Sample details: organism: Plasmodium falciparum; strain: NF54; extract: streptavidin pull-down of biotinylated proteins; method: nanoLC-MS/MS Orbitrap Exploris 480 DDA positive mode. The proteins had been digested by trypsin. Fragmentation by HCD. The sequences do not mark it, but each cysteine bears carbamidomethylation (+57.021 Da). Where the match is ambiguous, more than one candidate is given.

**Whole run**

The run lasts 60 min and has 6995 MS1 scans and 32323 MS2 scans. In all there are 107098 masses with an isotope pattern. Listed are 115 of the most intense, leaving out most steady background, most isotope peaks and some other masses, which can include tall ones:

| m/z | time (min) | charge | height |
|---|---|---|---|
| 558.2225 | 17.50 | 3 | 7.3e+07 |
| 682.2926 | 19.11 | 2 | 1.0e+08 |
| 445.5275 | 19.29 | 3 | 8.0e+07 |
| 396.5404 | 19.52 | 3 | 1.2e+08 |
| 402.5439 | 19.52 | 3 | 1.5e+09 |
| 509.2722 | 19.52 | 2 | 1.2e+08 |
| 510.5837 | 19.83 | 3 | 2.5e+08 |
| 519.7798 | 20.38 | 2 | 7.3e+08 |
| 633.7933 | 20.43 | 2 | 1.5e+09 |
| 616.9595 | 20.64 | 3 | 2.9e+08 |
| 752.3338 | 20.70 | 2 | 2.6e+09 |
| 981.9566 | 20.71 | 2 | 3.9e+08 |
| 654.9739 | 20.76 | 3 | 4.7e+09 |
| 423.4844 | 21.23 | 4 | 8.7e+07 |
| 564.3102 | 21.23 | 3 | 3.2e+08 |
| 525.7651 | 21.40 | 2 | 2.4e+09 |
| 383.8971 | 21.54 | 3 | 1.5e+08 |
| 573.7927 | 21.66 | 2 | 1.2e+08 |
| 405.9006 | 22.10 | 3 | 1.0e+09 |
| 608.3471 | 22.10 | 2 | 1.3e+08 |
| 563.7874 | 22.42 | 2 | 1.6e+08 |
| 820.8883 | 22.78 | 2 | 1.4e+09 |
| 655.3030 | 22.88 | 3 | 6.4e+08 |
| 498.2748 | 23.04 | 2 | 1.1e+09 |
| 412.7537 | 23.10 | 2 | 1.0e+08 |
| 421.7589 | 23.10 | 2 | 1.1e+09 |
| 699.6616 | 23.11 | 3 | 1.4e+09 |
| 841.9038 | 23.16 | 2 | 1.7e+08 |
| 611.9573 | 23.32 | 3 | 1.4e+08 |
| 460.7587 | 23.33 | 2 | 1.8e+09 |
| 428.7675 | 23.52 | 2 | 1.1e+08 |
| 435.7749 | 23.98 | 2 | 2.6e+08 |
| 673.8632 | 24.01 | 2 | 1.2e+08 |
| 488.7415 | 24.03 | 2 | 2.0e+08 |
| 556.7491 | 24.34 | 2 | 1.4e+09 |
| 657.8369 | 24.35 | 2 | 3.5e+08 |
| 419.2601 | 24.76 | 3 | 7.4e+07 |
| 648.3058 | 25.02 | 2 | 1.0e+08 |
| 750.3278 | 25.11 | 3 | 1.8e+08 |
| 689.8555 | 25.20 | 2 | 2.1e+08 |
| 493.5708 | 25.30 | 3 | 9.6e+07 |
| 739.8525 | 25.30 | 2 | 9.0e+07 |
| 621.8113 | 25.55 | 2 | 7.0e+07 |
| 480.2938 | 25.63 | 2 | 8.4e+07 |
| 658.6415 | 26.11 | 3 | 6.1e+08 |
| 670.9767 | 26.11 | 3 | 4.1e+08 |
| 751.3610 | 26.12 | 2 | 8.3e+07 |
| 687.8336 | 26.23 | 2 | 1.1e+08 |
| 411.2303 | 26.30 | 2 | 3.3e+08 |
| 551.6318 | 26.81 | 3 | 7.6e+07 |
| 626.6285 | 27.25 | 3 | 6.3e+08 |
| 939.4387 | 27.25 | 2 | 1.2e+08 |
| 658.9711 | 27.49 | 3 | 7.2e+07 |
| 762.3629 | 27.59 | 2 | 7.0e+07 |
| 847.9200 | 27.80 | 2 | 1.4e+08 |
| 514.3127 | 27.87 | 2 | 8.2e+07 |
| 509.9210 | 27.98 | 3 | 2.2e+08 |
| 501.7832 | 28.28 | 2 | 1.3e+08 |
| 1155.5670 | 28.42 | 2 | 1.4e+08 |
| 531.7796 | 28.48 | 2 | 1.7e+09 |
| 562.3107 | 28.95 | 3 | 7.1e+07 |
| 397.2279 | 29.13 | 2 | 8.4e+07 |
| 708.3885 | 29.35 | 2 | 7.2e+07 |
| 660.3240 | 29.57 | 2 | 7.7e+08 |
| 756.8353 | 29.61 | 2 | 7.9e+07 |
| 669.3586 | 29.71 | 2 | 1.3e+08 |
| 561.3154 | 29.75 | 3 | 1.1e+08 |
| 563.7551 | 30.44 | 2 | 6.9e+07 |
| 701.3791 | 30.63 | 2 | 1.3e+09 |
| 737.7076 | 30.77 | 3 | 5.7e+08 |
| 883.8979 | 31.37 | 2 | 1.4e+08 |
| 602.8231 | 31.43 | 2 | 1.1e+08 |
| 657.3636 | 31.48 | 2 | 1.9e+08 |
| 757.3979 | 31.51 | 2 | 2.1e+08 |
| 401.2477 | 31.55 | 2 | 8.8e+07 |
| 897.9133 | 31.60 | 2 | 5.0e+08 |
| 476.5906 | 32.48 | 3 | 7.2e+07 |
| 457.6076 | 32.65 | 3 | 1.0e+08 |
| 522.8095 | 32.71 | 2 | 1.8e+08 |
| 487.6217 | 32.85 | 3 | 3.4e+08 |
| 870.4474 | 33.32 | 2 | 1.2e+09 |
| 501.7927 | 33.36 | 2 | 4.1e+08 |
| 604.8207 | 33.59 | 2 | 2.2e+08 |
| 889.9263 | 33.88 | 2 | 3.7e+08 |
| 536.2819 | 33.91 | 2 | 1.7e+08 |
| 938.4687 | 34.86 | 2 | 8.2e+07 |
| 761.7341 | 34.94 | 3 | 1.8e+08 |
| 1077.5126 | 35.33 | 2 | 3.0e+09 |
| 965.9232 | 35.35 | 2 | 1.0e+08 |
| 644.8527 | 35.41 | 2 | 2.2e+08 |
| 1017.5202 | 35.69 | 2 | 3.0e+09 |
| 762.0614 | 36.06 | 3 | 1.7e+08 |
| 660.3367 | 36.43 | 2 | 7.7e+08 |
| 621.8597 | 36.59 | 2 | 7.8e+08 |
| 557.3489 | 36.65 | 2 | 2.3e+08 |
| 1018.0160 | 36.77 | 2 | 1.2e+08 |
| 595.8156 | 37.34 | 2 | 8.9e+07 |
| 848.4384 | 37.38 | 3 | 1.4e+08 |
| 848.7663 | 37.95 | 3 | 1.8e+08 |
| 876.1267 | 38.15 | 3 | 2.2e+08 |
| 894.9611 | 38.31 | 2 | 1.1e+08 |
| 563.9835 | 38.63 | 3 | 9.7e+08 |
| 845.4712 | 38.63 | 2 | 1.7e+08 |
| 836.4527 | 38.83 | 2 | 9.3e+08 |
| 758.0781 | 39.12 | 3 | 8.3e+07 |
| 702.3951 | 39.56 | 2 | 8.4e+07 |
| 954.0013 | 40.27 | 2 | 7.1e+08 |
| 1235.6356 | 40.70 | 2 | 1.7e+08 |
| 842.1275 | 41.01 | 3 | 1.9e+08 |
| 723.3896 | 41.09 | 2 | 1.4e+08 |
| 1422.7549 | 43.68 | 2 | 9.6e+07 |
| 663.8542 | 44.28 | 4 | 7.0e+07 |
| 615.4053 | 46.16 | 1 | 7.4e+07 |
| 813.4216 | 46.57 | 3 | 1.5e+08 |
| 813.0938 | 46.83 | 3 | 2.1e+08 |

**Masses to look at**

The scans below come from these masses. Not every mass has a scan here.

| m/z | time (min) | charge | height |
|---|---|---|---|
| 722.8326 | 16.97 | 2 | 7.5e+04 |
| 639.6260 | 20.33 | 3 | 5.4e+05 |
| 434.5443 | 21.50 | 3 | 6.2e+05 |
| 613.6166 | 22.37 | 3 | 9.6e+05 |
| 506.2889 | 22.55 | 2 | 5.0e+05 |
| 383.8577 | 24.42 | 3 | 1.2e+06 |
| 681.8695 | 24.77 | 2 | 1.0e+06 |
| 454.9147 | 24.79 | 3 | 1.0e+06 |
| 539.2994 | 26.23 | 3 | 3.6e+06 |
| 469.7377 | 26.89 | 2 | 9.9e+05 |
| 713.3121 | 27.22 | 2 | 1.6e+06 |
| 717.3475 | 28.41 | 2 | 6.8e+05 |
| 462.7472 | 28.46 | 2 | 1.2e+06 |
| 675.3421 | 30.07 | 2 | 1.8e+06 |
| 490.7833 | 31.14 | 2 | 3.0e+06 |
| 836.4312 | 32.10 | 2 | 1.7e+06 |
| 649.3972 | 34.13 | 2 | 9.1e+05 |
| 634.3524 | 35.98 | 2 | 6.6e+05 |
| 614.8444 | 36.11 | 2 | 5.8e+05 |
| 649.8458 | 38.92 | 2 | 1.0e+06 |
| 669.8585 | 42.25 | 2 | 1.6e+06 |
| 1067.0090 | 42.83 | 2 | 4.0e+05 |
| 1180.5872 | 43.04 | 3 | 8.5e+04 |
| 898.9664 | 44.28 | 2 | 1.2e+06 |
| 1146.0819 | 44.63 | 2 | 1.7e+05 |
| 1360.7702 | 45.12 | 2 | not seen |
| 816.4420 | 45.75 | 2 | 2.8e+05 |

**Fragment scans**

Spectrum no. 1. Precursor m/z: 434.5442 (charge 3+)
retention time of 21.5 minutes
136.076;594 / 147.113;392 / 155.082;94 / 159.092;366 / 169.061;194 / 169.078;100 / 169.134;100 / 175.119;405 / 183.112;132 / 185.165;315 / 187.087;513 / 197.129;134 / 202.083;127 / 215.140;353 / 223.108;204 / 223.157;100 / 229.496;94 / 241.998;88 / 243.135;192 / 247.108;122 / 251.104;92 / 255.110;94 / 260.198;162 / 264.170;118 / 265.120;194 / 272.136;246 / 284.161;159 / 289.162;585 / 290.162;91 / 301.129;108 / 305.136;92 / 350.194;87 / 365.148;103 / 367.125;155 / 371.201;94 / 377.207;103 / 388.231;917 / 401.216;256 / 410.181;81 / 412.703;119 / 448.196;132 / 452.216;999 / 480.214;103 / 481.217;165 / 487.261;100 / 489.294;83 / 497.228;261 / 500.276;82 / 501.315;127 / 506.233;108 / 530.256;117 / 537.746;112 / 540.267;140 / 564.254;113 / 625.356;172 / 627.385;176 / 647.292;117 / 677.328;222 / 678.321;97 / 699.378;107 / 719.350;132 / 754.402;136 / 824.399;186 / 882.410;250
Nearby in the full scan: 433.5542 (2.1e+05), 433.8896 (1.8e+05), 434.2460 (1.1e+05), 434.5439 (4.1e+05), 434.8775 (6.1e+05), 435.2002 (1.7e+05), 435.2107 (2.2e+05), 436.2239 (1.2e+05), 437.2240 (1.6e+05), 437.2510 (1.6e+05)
Matches:
- INSYFHYTEK, highly likely
Fragment annotation:
Imm-Y: 136.08
y1: 147.11
y5: 677.33
y6: 824.40
y4: 540.27
y6^2+: 412.70
y8^2+: 537.75
y3: 377.21

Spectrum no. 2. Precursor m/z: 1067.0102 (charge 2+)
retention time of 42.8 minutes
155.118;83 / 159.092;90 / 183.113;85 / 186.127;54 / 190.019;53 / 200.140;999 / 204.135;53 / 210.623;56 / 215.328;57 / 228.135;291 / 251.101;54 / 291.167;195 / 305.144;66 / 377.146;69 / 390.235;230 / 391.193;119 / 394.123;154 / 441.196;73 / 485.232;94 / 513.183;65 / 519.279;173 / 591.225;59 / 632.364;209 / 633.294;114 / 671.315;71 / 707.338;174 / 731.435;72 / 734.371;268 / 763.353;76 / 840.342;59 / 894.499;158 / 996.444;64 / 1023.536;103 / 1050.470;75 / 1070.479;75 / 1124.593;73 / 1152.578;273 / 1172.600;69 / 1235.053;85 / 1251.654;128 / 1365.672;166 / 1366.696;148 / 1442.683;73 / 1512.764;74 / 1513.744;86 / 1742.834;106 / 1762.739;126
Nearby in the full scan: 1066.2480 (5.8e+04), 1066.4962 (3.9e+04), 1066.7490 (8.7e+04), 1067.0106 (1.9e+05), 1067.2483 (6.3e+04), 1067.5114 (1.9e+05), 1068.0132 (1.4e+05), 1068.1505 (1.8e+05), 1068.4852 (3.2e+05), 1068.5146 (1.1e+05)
Matches:
- NIYDDFNVEEYVLEVSGK, almost certain
Fragment annotation:
a2: 200.14
b2: 228.14
y10: 1152.58
y4: 390.24
y6: 632.36
y3: 291.17
y5: 519.28
y8: 894.50
int(YDD): 394.12
y11: 1251.65
b3: 391.19
y15: 1742.83
y9: 1023.54
y13: 1512.76
y7: 731.44
int(DFN): 377.15
y2: 204.14

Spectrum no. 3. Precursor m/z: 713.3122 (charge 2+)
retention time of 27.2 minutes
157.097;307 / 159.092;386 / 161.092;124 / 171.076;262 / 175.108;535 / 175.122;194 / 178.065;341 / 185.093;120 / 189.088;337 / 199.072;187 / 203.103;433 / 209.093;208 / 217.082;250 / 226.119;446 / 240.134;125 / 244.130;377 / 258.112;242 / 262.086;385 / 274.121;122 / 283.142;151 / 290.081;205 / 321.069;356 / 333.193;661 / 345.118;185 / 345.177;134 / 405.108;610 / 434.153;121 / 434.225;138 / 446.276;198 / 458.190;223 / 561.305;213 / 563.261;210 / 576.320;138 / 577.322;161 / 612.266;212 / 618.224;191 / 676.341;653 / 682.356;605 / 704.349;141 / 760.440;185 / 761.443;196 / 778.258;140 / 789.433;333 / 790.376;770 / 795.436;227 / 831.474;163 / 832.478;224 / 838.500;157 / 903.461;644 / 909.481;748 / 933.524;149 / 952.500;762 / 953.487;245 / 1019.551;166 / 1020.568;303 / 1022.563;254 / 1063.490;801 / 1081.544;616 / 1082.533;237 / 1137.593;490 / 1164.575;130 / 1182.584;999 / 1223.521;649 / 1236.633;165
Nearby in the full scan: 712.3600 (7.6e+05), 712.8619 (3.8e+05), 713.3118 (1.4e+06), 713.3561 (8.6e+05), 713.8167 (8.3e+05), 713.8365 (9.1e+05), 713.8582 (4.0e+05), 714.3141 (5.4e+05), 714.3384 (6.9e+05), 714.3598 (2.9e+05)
Matches:
- TTCCINDDLWK, almost certain
Fragment annotation:
y8: 1063.49
y6: 790.38
y2: 333.19
y9: 1223.52
y7: 903.46
a2: 175.11
b2: 203.10
Imm-W: 159.09
int(INDD): 458.19
y4: 561.31
y9^2+: 612.27
y3: 446.28
int(CCI): 434.15
b2-H2O: 185.09
Likely co-fragmented peptide: DKTEYILEQMR/2 at m/z 713.36, with b2 244.13, b3 345.18, y4 563.26, y6 789.43, y7 952.50, y8 1081.54, y9 1182.58

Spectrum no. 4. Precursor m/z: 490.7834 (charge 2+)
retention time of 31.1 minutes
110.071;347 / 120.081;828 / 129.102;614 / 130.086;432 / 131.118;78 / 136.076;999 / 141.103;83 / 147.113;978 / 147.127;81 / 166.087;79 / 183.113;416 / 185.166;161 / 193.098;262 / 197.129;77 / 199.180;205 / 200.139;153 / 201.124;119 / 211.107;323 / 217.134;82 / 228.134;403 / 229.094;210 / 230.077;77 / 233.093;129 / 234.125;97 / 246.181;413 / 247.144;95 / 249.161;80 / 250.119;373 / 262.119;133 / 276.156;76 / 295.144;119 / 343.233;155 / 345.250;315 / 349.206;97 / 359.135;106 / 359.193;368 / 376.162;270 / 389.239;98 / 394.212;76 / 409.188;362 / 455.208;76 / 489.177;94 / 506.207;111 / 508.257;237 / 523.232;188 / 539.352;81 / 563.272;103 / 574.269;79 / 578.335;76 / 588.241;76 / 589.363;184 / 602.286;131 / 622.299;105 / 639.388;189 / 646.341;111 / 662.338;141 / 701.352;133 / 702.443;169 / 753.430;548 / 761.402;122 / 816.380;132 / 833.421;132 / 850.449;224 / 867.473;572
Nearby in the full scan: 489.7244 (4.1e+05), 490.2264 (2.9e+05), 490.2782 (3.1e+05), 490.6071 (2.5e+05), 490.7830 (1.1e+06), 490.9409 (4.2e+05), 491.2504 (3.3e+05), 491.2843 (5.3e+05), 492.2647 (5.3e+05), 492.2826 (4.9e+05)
Matches:
- LNNFFVVK, almost certain
Fragment annotation:
y1: 147.11
Imm-F: 120.08
y1-H2O: 129.10
y7: 867.47
y6: 753.43
y1-NH3: 130.09
y2: 246.18
b2: 228.13
int(NFF): 409.19
b2-NH3: 211.11
y3: 345.25
int(NNF): 376.16
int(NFFV): 508.26
y7-NH3: 850.45
y5: 639.39
int(NNFF): 523.23
a2: 200.14
int(FFV): 394.21

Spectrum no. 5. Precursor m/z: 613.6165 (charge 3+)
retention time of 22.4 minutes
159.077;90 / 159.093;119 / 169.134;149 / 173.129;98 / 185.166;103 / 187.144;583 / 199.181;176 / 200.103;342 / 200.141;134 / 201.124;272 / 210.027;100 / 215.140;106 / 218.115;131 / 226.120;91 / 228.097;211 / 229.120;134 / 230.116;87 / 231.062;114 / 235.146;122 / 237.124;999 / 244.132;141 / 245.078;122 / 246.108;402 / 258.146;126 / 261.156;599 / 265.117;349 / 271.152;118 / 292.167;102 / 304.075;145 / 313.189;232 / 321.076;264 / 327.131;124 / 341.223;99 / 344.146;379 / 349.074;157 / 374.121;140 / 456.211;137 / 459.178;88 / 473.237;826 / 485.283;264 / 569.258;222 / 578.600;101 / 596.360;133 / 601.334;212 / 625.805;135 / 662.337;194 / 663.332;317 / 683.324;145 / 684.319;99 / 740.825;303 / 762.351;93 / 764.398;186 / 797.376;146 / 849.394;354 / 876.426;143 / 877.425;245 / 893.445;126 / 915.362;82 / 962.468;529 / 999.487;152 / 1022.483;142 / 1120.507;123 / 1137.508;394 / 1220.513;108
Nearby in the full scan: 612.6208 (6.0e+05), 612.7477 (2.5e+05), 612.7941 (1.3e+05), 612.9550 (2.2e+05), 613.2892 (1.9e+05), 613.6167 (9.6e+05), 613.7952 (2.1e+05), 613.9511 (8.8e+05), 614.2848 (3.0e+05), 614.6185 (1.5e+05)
Matches:
- SGTLDDIDEEYKPDNK, almost certain
Fragment annotation:
y4^2+: 237.12
y4: 473.24
y2: 261.16
int(TL-CO): 187.14
b3: 246.11
y9: 1137.51
int(LDD): 344.15
y12^2+: 740.83
int(LD-CO): 201.12
y9^2+: 569.26
y5: 601.33
b3-H2O: 228.10
y6: 764.40
y13^2+: 797.38
y11^2+: 683.32
y7-NH3: 876.43
y8: 1022.48
y2-NH3: 244.13
int(DEE): 374.12
b5-H2O: 456.21
y10^2+: 625.81
int(LD): 229.12
a3: 218.12
y7: 893.45
int(PDN): 327.13
int(DE): 245.08
int(DD): 231.06
b11-H2O: 1220.51
int(TL): 215.14
y5-H2O^2+: 292.17
b7-H2O: 684.32
int(GT): 159.08
int(DDID): 459.18

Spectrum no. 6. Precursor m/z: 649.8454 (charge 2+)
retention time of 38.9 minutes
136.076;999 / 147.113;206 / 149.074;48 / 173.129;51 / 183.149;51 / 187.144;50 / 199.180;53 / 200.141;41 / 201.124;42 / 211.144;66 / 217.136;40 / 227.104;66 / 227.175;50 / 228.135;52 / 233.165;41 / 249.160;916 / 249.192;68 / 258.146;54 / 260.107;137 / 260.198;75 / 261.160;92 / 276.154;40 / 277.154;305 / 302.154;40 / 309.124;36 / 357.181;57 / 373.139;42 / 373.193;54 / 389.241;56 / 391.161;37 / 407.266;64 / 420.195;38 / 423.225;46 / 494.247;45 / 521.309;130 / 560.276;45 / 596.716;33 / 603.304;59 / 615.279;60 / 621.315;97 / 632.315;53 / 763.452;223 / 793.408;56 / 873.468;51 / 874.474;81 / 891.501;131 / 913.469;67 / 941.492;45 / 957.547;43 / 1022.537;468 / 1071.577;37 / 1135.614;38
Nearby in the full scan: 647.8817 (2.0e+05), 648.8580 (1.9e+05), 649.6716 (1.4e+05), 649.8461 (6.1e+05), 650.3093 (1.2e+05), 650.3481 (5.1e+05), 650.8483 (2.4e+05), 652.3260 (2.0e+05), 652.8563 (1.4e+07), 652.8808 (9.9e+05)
Matches:
- YIMQLENFLK, almost certain
Fragment annotation:
Imm-Y: 136.08
a2: 249.16
y8: 1022.54
b2: 277.15
y1: 147.11
int(MQ): 260.11
y7: 891.50
y4: 521.31
int(FL): 261.16
y7-NH3: 874.47
y2: 260.20
y3: 407.27
int(IMQ): 373.19
b5-NH3: 632.32
int(FL-CO): 233.17
y9: 1135.61
int(ENF): 391.16

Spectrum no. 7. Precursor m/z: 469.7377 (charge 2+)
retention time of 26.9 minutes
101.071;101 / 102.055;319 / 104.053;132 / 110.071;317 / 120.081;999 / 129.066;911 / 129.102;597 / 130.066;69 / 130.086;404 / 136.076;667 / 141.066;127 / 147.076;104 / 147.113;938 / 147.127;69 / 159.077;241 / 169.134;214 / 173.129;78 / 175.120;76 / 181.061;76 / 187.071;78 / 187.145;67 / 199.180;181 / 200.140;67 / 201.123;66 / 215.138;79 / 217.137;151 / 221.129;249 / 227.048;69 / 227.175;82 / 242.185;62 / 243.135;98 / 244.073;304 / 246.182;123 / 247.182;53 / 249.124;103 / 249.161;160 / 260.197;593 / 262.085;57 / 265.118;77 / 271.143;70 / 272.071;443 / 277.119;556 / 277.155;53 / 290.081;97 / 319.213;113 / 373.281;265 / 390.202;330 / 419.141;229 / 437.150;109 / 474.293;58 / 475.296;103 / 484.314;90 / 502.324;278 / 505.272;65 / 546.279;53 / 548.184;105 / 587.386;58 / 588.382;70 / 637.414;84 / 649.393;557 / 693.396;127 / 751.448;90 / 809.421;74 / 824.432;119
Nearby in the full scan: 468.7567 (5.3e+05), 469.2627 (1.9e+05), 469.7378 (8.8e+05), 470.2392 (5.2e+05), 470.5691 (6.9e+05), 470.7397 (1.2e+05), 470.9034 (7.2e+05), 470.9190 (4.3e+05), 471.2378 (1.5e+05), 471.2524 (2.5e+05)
Matches:
- ECFEIIK, almost certain
Fragment annotation:
Imm-F: 120.08
y1: 147.11
y1-H2O: 129.10
y2: 260.20
y5: 649.39
int(FE): 277.12
b2-H2O: 272.07
y1-NH3: 130.09
int(FEI): 390.20
a1: 102.06
y4: 502.32
y3: 373.28
b3-H2O: 419.14
int(II-CO): 199.18
b3: 437.15
b4-H2O: 548.18
int(FE-CO): 249.12
int(EI): 243.14
b2: 290.08
y4-H2O: 484.31
int(II): 227.18
int(EI-CO): 215.14
y6: 809.42
y2-H2O: 242.19
a2: 262.09

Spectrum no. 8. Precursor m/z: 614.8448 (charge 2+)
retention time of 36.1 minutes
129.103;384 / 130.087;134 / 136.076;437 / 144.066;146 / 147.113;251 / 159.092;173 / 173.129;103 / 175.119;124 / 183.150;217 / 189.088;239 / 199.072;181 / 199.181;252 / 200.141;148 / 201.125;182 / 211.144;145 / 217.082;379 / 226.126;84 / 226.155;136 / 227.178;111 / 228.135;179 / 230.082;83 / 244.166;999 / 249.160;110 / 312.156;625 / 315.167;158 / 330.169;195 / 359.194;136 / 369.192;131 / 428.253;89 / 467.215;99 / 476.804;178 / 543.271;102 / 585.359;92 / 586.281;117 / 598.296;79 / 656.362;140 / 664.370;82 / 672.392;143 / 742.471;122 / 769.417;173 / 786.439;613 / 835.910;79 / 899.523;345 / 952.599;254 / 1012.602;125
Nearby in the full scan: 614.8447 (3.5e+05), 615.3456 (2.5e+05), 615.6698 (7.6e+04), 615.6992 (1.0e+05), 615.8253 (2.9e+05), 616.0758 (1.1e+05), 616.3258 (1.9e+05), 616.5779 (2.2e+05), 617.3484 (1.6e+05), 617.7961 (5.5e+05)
Matches:
- DTLINSLIDPK, almost certain
Fragment annotation:
y2: 244.17
b3-H2O: 312.16
y7: 786.44
y1-H2O: 129.10
b2: 217.08
y8: 899.52
int(LI-CO): 199.18
y1: 147.11
a2: 189.09
b3: 330.17
int(SL): 201.13
b2-H2O: 199.07
int(IN): 228.14
y7-NH3: 769.42
int(INS): 315.17
int(IN-CO): 200.14
y6: 672.39
y3: 359.19
y2-H2O: 226.16
y1-NH3: 130.09
y9: 1012.60
int(LI): 227.18
int(SL-CO): 173.13
y5: 585.36
int(LINS): 428.25

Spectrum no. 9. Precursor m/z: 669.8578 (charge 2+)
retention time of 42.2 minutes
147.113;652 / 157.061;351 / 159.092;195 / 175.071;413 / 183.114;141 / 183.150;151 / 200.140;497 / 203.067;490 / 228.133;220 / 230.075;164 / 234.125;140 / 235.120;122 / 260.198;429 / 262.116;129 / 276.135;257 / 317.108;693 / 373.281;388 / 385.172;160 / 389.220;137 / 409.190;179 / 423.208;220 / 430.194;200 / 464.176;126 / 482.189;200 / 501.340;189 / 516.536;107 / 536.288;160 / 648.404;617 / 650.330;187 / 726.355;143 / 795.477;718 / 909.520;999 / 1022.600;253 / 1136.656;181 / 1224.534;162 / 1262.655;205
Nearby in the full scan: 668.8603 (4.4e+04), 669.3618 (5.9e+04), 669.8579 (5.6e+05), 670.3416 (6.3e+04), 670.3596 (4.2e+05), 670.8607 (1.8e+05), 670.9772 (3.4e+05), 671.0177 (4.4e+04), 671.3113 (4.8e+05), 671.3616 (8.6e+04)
Matches:
- SDNLNFFQLLK, almost certain
Fragment annotation:
y7: 909.52
y6: 795.48
b3: 317.11
y1: 147.11
y5: 648.40
int(NL-CO): 200.14
b2: 203.07
y2: 260.20
a2: 175.07
y3: 373.28
int(FQ): 276.14
y8: 1022.60
int(NL): 228.13
b4: 430.19
y4: 501.34
y9: 1136.66
int(NFF): 409.19
int(DN): 230.08
int(FFQL): 536.29
int(FQL): 389.22

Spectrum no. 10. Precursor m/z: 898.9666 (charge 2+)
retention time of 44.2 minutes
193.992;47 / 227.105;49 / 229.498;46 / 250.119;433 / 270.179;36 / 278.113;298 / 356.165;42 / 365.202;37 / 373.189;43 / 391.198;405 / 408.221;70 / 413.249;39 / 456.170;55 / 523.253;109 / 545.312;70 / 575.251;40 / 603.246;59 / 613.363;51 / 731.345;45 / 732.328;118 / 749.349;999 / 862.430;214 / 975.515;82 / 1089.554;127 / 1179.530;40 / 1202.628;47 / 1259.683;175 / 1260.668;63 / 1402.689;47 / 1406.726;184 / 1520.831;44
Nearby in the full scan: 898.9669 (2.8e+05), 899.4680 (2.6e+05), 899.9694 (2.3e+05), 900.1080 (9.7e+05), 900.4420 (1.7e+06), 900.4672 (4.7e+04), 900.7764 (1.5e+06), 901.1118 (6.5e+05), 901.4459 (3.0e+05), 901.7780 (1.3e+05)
Matches:
- NYLFGLNLLPEDNFK, almost certain
Fragment annotation:
y6: 749.35
a2: 250.12
b3: 391.20
b2: 278.11
y7: 862.43
y12: 1406.73
y11: 1259.68
y9: 1089.55
y6-NH3: 732.33
y4: 523.25
y8: 975.52
y3: 408.22
int(PEDN): 456.17
y10: 1202.63
y6-H2O: 731.35
b3-H2O: 373.19

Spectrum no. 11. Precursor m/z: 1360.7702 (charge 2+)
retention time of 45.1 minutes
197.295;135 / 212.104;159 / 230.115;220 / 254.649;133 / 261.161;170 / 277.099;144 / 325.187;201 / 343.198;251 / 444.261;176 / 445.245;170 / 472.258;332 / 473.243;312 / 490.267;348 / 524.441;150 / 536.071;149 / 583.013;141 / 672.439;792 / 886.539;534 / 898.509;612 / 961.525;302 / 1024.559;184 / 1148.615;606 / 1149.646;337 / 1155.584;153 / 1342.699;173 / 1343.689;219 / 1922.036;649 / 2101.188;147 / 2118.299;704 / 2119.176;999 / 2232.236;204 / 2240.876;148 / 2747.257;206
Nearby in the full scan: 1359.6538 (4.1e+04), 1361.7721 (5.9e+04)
Matches:
- QTIFLPVPGLIDASELKPGDLVGVNK, about even
Fragment annotation:
y19: 1922.04
y9: 898.51
b4: 490.27
b4-H2O: 472.26
b4-NH3: 473.24
y19^2+: 961.53
b3: 343.20
b2: 230.12
b3-H2O: 325.19
b2-H2O: 212.10
y21-NH3: 2101.19

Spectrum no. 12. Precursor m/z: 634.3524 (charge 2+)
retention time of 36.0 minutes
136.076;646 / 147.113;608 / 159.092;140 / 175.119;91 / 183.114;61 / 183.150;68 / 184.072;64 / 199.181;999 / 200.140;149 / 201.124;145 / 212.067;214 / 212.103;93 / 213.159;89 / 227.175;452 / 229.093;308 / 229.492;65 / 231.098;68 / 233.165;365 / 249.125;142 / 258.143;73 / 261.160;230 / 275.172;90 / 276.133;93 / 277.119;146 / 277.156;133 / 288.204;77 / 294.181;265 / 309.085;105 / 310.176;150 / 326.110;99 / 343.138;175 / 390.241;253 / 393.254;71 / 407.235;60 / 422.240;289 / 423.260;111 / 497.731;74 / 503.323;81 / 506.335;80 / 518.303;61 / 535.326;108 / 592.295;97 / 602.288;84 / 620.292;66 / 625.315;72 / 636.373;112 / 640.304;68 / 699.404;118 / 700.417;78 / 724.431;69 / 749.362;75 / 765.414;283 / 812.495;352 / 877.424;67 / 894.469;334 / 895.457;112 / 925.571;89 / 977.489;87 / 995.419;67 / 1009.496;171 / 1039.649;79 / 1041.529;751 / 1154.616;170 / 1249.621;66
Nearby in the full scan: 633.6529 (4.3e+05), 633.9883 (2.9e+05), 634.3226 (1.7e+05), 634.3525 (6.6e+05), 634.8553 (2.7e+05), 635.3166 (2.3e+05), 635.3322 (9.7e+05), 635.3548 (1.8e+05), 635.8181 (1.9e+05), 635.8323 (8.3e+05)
Matches:
- ILFEETLFQK, almost certain
Fragment annotation:
a2: 199.18
y8: 1041.53
y1: 147.11
b2: 227.18
int(LF-CO): 233.17
y7: 894.47
y3: 422.24
y6: 765.41
int(LF): 261.16
y9: 1154.62
y5-NH3^2+: 310.18
int(FE): 277.12
int(FE-CO): 249.13
y5: 636.37
y4: 535.33
int(FQ): 276.13
y2: 275.17
y2-NH3: 258.14
int(ET): 231.10
y7-NH3: 877.42
y4-NH3: 518.30

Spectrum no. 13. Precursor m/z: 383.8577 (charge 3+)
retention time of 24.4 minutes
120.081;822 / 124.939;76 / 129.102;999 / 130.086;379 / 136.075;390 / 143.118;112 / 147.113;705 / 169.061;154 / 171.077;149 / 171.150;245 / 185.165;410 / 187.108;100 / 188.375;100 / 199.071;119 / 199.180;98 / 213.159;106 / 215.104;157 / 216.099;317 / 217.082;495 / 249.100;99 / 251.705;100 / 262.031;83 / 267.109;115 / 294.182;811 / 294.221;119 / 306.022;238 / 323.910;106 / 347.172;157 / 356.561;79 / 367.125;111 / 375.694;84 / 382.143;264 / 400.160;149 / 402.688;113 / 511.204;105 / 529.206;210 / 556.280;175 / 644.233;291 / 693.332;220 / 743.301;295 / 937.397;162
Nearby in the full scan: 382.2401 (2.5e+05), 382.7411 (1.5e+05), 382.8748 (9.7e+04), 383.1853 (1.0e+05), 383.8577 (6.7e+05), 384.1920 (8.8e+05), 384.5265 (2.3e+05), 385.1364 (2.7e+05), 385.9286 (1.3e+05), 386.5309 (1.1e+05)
Matches:
- IVDEHFDFK, almost certain
Fragment annotation:
y1-H2O: 129.10
Imm-F: 120.08
y2: 294.18
y1: 147.11
a2: 185.17
y1-NH3: 130.09
y5: 693.33
int(DEHF): 529.21
y4: 556.28
y7: 937.40
y5^2+: 347.17
int(VD): 215.10
int(HFD): 400.16
int(EH): 267.11
y6-H2O^2+: 402.69
b2: 213.16
int(VD-CO): 187.11
int(EH-H2O): 249.10

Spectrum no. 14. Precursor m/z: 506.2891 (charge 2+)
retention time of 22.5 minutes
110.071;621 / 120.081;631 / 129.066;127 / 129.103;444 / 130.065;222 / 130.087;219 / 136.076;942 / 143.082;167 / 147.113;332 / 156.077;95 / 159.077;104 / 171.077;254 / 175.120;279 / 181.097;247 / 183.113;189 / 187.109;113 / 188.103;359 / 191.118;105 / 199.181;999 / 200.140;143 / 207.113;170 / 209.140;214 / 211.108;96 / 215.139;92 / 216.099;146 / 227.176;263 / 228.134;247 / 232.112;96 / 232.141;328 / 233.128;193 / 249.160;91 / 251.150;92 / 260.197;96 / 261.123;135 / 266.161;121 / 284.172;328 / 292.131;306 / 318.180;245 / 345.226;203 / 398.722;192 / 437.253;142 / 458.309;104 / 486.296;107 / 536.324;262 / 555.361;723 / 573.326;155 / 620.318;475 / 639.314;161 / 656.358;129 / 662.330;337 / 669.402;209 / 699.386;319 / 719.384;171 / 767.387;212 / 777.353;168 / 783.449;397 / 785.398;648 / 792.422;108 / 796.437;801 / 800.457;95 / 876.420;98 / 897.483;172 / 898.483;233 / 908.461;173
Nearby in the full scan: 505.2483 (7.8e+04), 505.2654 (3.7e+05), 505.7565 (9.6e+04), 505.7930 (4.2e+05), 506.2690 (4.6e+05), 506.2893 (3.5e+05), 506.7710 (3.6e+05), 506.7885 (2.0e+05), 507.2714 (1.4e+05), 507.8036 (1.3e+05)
Matches:
- LIEQMLHK, almost certain
Fragment annotation:
a2: 199.18
y6: 785.40
Imm-H: 110.07
y1-H2O: 129.10
y1: 147.11
y2: 284.17
b2: 227.18
y7: 898.48
y1-NH3: 130.09
y6-H2O: 767.39
y5: 656.36
y2-H2O: 266.16

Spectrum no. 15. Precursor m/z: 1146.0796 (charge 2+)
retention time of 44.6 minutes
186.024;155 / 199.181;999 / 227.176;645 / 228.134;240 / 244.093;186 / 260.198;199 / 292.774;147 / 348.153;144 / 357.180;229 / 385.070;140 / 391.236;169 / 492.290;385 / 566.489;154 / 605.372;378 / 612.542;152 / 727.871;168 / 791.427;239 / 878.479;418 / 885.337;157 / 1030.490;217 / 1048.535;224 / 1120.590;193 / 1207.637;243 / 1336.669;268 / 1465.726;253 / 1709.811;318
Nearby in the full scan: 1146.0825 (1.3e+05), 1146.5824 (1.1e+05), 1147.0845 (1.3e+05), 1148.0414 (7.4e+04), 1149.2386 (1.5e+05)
Matches:
- IILNENEEESELSWLTMLK, almost certain
Fragment annotation:
a2: 199.18
b2: 227.18
y7: 878.48
y4: 492.29
y5: 605.37
y11: 1336.67
y12: 1465.73
y10: 1207.64
int(LN): 228.13
int(LNE): 357.18
y2: 260.20
y9: 1120.59
int(NE): 244.09
y3: 391.24

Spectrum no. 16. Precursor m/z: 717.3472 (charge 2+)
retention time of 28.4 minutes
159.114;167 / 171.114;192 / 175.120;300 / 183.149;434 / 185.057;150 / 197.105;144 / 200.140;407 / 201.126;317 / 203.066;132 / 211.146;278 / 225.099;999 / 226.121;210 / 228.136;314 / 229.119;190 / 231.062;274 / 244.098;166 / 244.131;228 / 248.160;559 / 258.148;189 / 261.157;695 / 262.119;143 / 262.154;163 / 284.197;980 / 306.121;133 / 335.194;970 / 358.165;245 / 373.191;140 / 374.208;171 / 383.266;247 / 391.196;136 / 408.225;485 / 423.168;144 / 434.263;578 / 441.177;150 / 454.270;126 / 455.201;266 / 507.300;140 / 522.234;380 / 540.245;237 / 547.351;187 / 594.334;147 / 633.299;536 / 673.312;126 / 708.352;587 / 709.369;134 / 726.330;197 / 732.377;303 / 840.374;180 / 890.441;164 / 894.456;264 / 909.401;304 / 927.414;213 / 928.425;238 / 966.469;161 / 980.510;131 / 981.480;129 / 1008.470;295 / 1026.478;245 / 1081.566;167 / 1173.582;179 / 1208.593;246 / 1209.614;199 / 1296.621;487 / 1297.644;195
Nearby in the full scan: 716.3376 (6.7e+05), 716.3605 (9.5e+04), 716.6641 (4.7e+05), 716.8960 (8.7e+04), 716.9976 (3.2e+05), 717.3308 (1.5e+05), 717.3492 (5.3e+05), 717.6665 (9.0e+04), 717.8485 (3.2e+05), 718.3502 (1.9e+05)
Matches:
- HSESVWNSVFNK, almost certain
Fragment annotation:
b2: 225.10
y2: 261.16
parent-H2O^2+: 708.35
y11: 1296.62
y3: 408.23
b5-H2O: 522.23
b8-H2O: 909.40
b9-H2O: 1008.47
b8-H2O^2+: 455.20
y7: 894.46
b9: 1026.48
b8 isotope: 928.43
b5: 540.25
y2-NH3: 244.13
b8: 927.41
y10: 1209.61
b6: 726.33
b7: 840.37
b4: 441.18
y5: 594.33
b4-H2O: 423.17
a2: 197.11
int(SVW): 373.19
y4: 507.30
y3-NH3: 391.20

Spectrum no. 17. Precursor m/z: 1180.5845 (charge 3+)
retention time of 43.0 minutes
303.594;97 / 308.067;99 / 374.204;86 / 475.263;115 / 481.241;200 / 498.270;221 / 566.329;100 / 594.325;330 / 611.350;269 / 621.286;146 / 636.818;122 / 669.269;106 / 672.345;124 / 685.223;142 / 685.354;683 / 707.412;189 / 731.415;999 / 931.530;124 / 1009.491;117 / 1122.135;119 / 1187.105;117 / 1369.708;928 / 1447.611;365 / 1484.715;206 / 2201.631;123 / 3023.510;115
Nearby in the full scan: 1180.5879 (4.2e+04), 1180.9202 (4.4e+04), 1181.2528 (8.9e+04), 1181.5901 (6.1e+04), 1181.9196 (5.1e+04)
Matches:
- GNVQVIIPYLTQSYNDSYDPPEDSIPLCTLK, about even
Fragment annotation:
y6: 731.42
y12: 1369.71
y12^2+: 685.35
b6-NH3: 594.33
b6: 611.35
b5: 498.27
y13: 1484.72
b5-NH3: 481.24
b7-NH3: 707.41
y8: 931.53
y11^2+: 636.82

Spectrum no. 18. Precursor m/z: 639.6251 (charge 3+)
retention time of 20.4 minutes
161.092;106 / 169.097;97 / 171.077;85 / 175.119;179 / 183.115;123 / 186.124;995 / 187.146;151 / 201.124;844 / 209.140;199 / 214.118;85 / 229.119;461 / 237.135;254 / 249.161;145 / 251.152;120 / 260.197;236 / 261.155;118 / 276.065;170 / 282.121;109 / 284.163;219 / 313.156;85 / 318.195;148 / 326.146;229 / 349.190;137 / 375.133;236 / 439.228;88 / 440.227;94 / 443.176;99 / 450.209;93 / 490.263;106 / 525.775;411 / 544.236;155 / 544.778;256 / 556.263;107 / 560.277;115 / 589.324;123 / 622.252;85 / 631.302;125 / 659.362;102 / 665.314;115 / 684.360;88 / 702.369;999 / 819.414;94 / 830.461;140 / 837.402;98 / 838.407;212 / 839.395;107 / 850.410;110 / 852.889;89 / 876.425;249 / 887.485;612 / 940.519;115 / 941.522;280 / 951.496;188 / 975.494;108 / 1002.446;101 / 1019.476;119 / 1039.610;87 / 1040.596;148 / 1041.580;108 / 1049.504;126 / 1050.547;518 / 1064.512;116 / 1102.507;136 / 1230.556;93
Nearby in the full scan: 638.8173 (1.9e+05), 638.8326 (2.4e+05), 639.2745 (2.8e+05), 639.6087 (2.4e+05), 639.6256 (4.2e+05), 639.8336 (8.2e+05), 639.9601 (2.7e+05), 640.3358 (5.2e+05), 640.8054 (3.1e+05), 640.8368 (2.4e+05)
Matches:
- NVCDVVQTCHDAGISNK, highly likely
Fragment annotation:
a2: 186.12
y10: 1102.51
y6: 589.32
y2: 261.16
y12^2+: 665.31
y11: 1230.56
b2: 214.12
Likely co-fragmented peptide: DLYGKPSEELK/2 at m/z 639.84, with b2 229.12, y2 260.20, y6 702.37, y7 830.46, y8 887.49, y9 1050.55

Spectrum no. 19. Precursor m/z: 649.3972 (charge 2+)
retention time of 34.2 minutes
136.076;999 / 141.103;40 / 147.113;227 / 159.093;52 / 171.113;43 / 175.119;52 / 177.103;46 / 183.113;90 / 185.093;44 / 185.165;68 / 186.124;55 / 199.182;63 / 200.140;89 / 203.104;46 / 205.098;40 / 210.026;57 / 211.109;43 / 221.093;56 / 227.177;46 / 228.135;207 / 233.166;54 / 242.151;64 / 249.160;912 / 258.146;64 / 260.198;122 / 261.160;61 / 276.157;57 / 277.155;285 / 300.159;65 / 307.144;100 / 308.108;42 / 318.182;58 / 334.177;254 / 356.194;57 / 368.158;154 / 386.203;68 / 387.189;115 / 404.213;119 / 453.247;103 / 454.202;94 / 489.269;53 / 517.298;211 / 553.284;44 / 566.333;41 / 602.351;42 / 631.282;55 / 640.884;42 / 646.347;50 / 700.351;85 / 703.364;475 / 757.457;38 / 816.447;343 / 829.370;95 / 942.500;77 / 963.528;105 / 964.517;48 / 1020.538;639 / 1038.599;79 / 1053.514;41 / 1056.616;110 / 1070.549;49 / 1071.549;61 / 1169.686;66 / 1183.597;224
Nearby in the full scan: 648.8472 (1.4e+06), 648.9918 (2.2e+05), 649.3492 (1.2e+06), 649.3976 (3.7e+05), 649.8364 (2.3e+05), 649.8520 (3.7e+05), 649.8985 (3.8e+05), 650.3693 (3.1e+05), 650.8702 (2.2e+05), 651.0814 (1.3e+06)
Matches:
- KLNLNLLNDLK, highly likely
Fragment annotation:
y1: 147.11
y2: 260.20
y9: 1056.62
b9: 1038.60
y10: 1169.69
y4: 489.27
parent-NH3^2+: 640.88
y5: 602.35
b5-NH3: 566.33
Likely co-fragmented peptide: IYGFLGELQEK/2 at m/z 648.85, with y2 276.16, b2 277.16, b3 334.18, y3 404.21, y4 517.30, y5 646.35, y6 703.36, y7 816.45, y9 1020.54, y10 1183.60

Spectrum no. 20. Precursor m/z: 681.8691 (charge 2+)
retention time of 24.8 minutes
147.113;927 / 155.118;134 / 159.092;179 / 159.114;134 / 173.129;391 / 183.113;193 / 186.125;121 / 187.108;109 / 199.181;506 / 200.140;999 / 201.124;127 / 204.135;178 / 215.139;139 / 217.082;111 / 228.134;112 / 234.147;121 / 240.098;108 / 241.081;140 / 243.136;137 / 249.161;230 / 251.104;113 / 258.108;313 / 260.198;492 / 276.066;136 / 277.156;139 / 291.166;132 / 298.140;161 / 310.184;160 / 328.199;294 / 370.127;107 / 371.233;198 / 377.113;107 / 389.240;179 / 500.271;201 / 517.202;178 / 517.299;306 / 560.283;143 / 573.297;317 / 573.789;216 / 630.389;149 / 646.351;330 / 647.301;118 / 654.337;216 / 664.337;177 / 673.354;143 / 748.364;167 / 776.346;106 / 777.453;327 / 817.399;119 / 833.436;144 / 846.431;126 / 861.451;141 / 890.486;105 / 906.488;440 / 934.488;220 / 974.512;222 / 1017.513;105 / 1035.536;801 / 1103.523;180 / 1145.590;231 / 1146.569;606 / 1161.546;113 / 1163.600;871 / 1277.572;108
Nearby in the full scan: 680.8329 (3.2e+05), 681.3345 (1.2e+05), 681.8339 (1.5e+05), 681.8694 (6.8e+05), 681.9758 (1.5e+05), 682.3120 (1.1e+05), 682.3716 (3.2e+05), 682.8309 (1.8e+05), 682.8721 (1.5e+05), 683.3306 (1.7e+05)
Matches:
- AKQEEFLQEIK, almost certain
Fragment annotation:
b2: 200.14
y1: 147.11
y9: 1163.60
y8: 1035.54
y9-NH3: 1146.57
y2: 260.20
y7: 906.49
y10^2+: 646.35
y6: 777.45
y9-H2O^2+: 573.30
int(QE): 258.11
y4: 517.30
b3: 328.20
y9-H2O: 1145.59
y9-NH3^2+: 573.79
y4-NH3: 500.27
y3-H2O: 371.23
b2-NH3: 183.11
y3: 389.24
b3-H2O: 310.18
y5: 630.39
parent-NH3^2+: 673.35
int(EI-CO): 215.14
int(EI): 243.14
b7: 846.43
int(QE-H2O): 240.10

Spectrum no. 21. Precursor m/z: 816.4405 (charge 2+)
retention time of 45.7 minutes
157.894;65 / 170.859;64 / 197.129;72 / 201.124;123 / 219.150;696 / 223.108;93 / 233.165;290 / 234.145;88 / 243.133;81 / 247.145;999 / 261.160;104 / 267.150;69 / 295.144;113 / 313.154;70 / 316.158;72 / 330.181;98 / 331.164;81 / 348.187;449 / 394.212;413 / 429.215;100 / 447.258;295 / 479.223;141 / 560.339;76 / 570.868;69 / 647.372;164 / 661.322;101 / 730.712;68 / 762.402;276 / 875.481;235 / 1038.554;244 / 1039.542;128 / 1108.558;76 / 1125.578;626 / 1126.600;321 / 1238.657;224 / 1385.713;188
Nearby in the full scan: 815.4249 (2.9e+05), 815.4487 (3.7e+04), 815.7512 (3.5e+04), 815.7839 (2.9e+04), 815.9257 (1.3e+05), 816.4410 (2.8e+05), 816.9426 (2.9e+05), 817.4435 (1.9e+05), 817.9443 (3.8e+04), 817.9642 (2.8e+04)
Matches:
- VFFISYIDSIVNSK, almost certain
Fragment annotation:
b2: 247.15
a2: 219.15
y10: 1125.58
y3: 348.19
b3: 394.21
y4: 447.26
int(FI-CO): 233.17
y7: 762.40
y9: 1038.55
y8: 875.48
y11: 1238.66
y12: 1385.71
y6: 647.37
int(IS): 201.12
int(FF): 295.14
int(FI): 261.16
y3-H2O: 330.18
y2: 234.15
y3-NH3: 331.16
y5: 560.34
y10-NH3: 1108.56
int(FF-CO): 267.15

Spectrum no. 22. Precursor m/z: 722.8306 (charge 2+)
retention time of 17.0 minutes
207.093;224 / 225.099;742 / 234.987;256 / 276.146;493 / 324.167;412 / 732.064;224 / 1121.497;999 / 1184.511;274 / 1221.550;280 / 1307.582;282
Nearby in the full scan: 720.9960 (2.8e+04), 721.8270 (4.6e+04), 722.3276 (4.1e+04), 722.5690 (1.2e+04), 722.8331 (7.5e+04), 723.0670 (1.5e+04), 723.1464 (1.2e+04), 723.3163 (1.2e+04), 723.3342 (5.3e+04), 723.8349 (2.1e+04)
Matches:
- HSVPVDNECPYK, more likely than not
Fragment annotation:
y9: 1121.50
b2: 225.10
b3: 324.17
y11: 1307.58

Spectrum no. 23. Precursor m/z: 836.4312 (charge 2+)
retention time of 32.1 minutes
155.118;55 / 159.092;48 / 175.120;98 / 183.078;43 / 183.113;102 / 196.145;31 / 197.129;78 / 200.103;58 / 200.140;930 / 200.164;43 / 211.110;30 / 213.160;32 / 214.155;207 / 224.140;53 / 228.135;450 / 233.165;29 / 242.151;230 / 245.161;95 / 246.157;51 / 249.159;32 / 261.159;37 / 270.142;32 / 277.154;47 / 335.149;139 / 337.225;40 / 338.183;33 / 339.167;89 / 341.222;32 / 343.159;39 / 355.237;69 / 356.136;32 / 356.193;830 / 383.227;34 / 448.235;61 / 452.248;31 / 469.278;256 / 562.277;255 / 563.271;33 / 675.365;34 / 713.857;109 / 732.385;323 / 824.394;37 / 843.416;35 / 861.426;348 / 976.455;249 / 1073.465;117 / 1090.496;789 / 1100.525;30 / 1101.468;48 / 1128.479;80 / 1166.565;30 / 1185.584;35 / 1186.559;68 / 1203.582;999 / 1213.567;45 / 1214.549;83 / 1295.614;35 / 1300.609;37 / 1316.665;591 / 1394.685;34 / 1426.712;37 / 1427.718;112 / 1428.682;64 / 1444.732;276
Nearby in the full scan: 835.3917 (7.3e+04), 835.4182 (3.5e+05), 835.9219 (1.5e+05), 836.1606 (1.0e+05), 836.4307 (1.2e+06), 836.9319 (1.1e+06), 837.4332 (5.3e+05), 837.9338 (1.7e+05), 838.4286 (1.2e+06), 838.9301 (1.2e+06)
Matches:
- NIQILNDEGINICR, almost certain
Fragment annotation:
y10: 1203.58
a2: 200.14
b3: 356.19
y9: 1090.50
y11: 1316.67
b2: 228.14
y7: 861.43
y6: 732.39
y12: 1444.73
b4: 469.28
y4: 562.28
y8: 976.46
int(IQ): 242.15
int(IQ-CO): 214.16
y2: 335.15
y9-NH3: 1073.47
y12-H2O^2+: 713.86
y1: 175.12
b3-NH3: 339.17
int(IQI): 355.24
y10-NH3: 1186.56
y3: 448.24
int(LND): 343.16
y12-H2O: 1426.71
y7-H2O: 843.42
y5: 675.37
b3-H2O: 338.18
int(ILN): 341.22
b4-NH3: 452.25
b2-NH3: 211.11

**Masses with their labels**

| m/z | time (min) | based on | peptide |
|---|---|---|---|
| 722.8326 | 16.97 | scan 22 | HSVPVDNECPYK (uncertain) |
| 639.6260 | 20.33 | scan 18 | NVCDVVQTCHDAGISNK |
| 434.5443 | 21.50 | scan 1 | INSYFHYTEK |
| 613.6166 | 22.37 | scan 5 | SGTLDDIDEEYKPDNK |
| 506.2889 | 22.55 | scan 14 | LIEQMLHK |
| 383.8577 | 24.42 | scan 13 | IVDEHFDFK |
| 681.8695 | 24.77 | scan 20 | AKQEEFLQEIK |
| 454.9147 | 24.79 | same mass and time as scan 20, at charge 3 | AKQEEFLQEIK |
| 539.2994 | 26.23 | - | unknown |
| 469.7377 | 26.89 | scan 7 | ECFEIIK |
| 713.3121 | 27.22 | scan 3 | TTCCINDDLWK |
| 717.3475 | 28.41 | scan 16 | HSESVWNSVFNK |
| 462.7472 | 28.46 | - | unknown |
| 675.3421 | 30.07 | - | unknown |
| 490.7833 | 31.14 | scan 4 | LNNFFVVK |
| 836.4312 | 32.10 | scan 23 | NIQILNDEGINICR |
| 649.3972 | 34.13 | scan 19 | KLNLNLLNDLK |
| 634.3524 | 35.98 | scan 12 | ILFEETLFQK |
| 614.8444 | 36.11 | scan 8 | DTLINSLIDPK |
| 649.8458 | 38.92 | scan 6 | YIMQLENFLK |
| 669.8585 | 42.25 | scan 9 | SDNLNFFQLLK |
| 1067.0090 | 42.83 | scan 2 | NIYDDFNVEEYVLEVSGK |
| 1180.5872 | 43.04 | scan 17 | GNVQVIIPYLTQSYNDSYDPPEDSIPLCTLK (uncertain) |
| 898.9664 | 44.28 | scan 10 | NYLFGLNLLPEDNFK |
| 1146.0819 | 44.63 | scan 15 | IILNENEEESELSWLTMLK |
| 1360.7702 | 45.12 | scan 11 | QTIFLPVPGLIDASELKPGDLVGVNK (uncertain) |
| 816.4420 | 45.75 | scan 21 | VFFISYIDSIVNSK |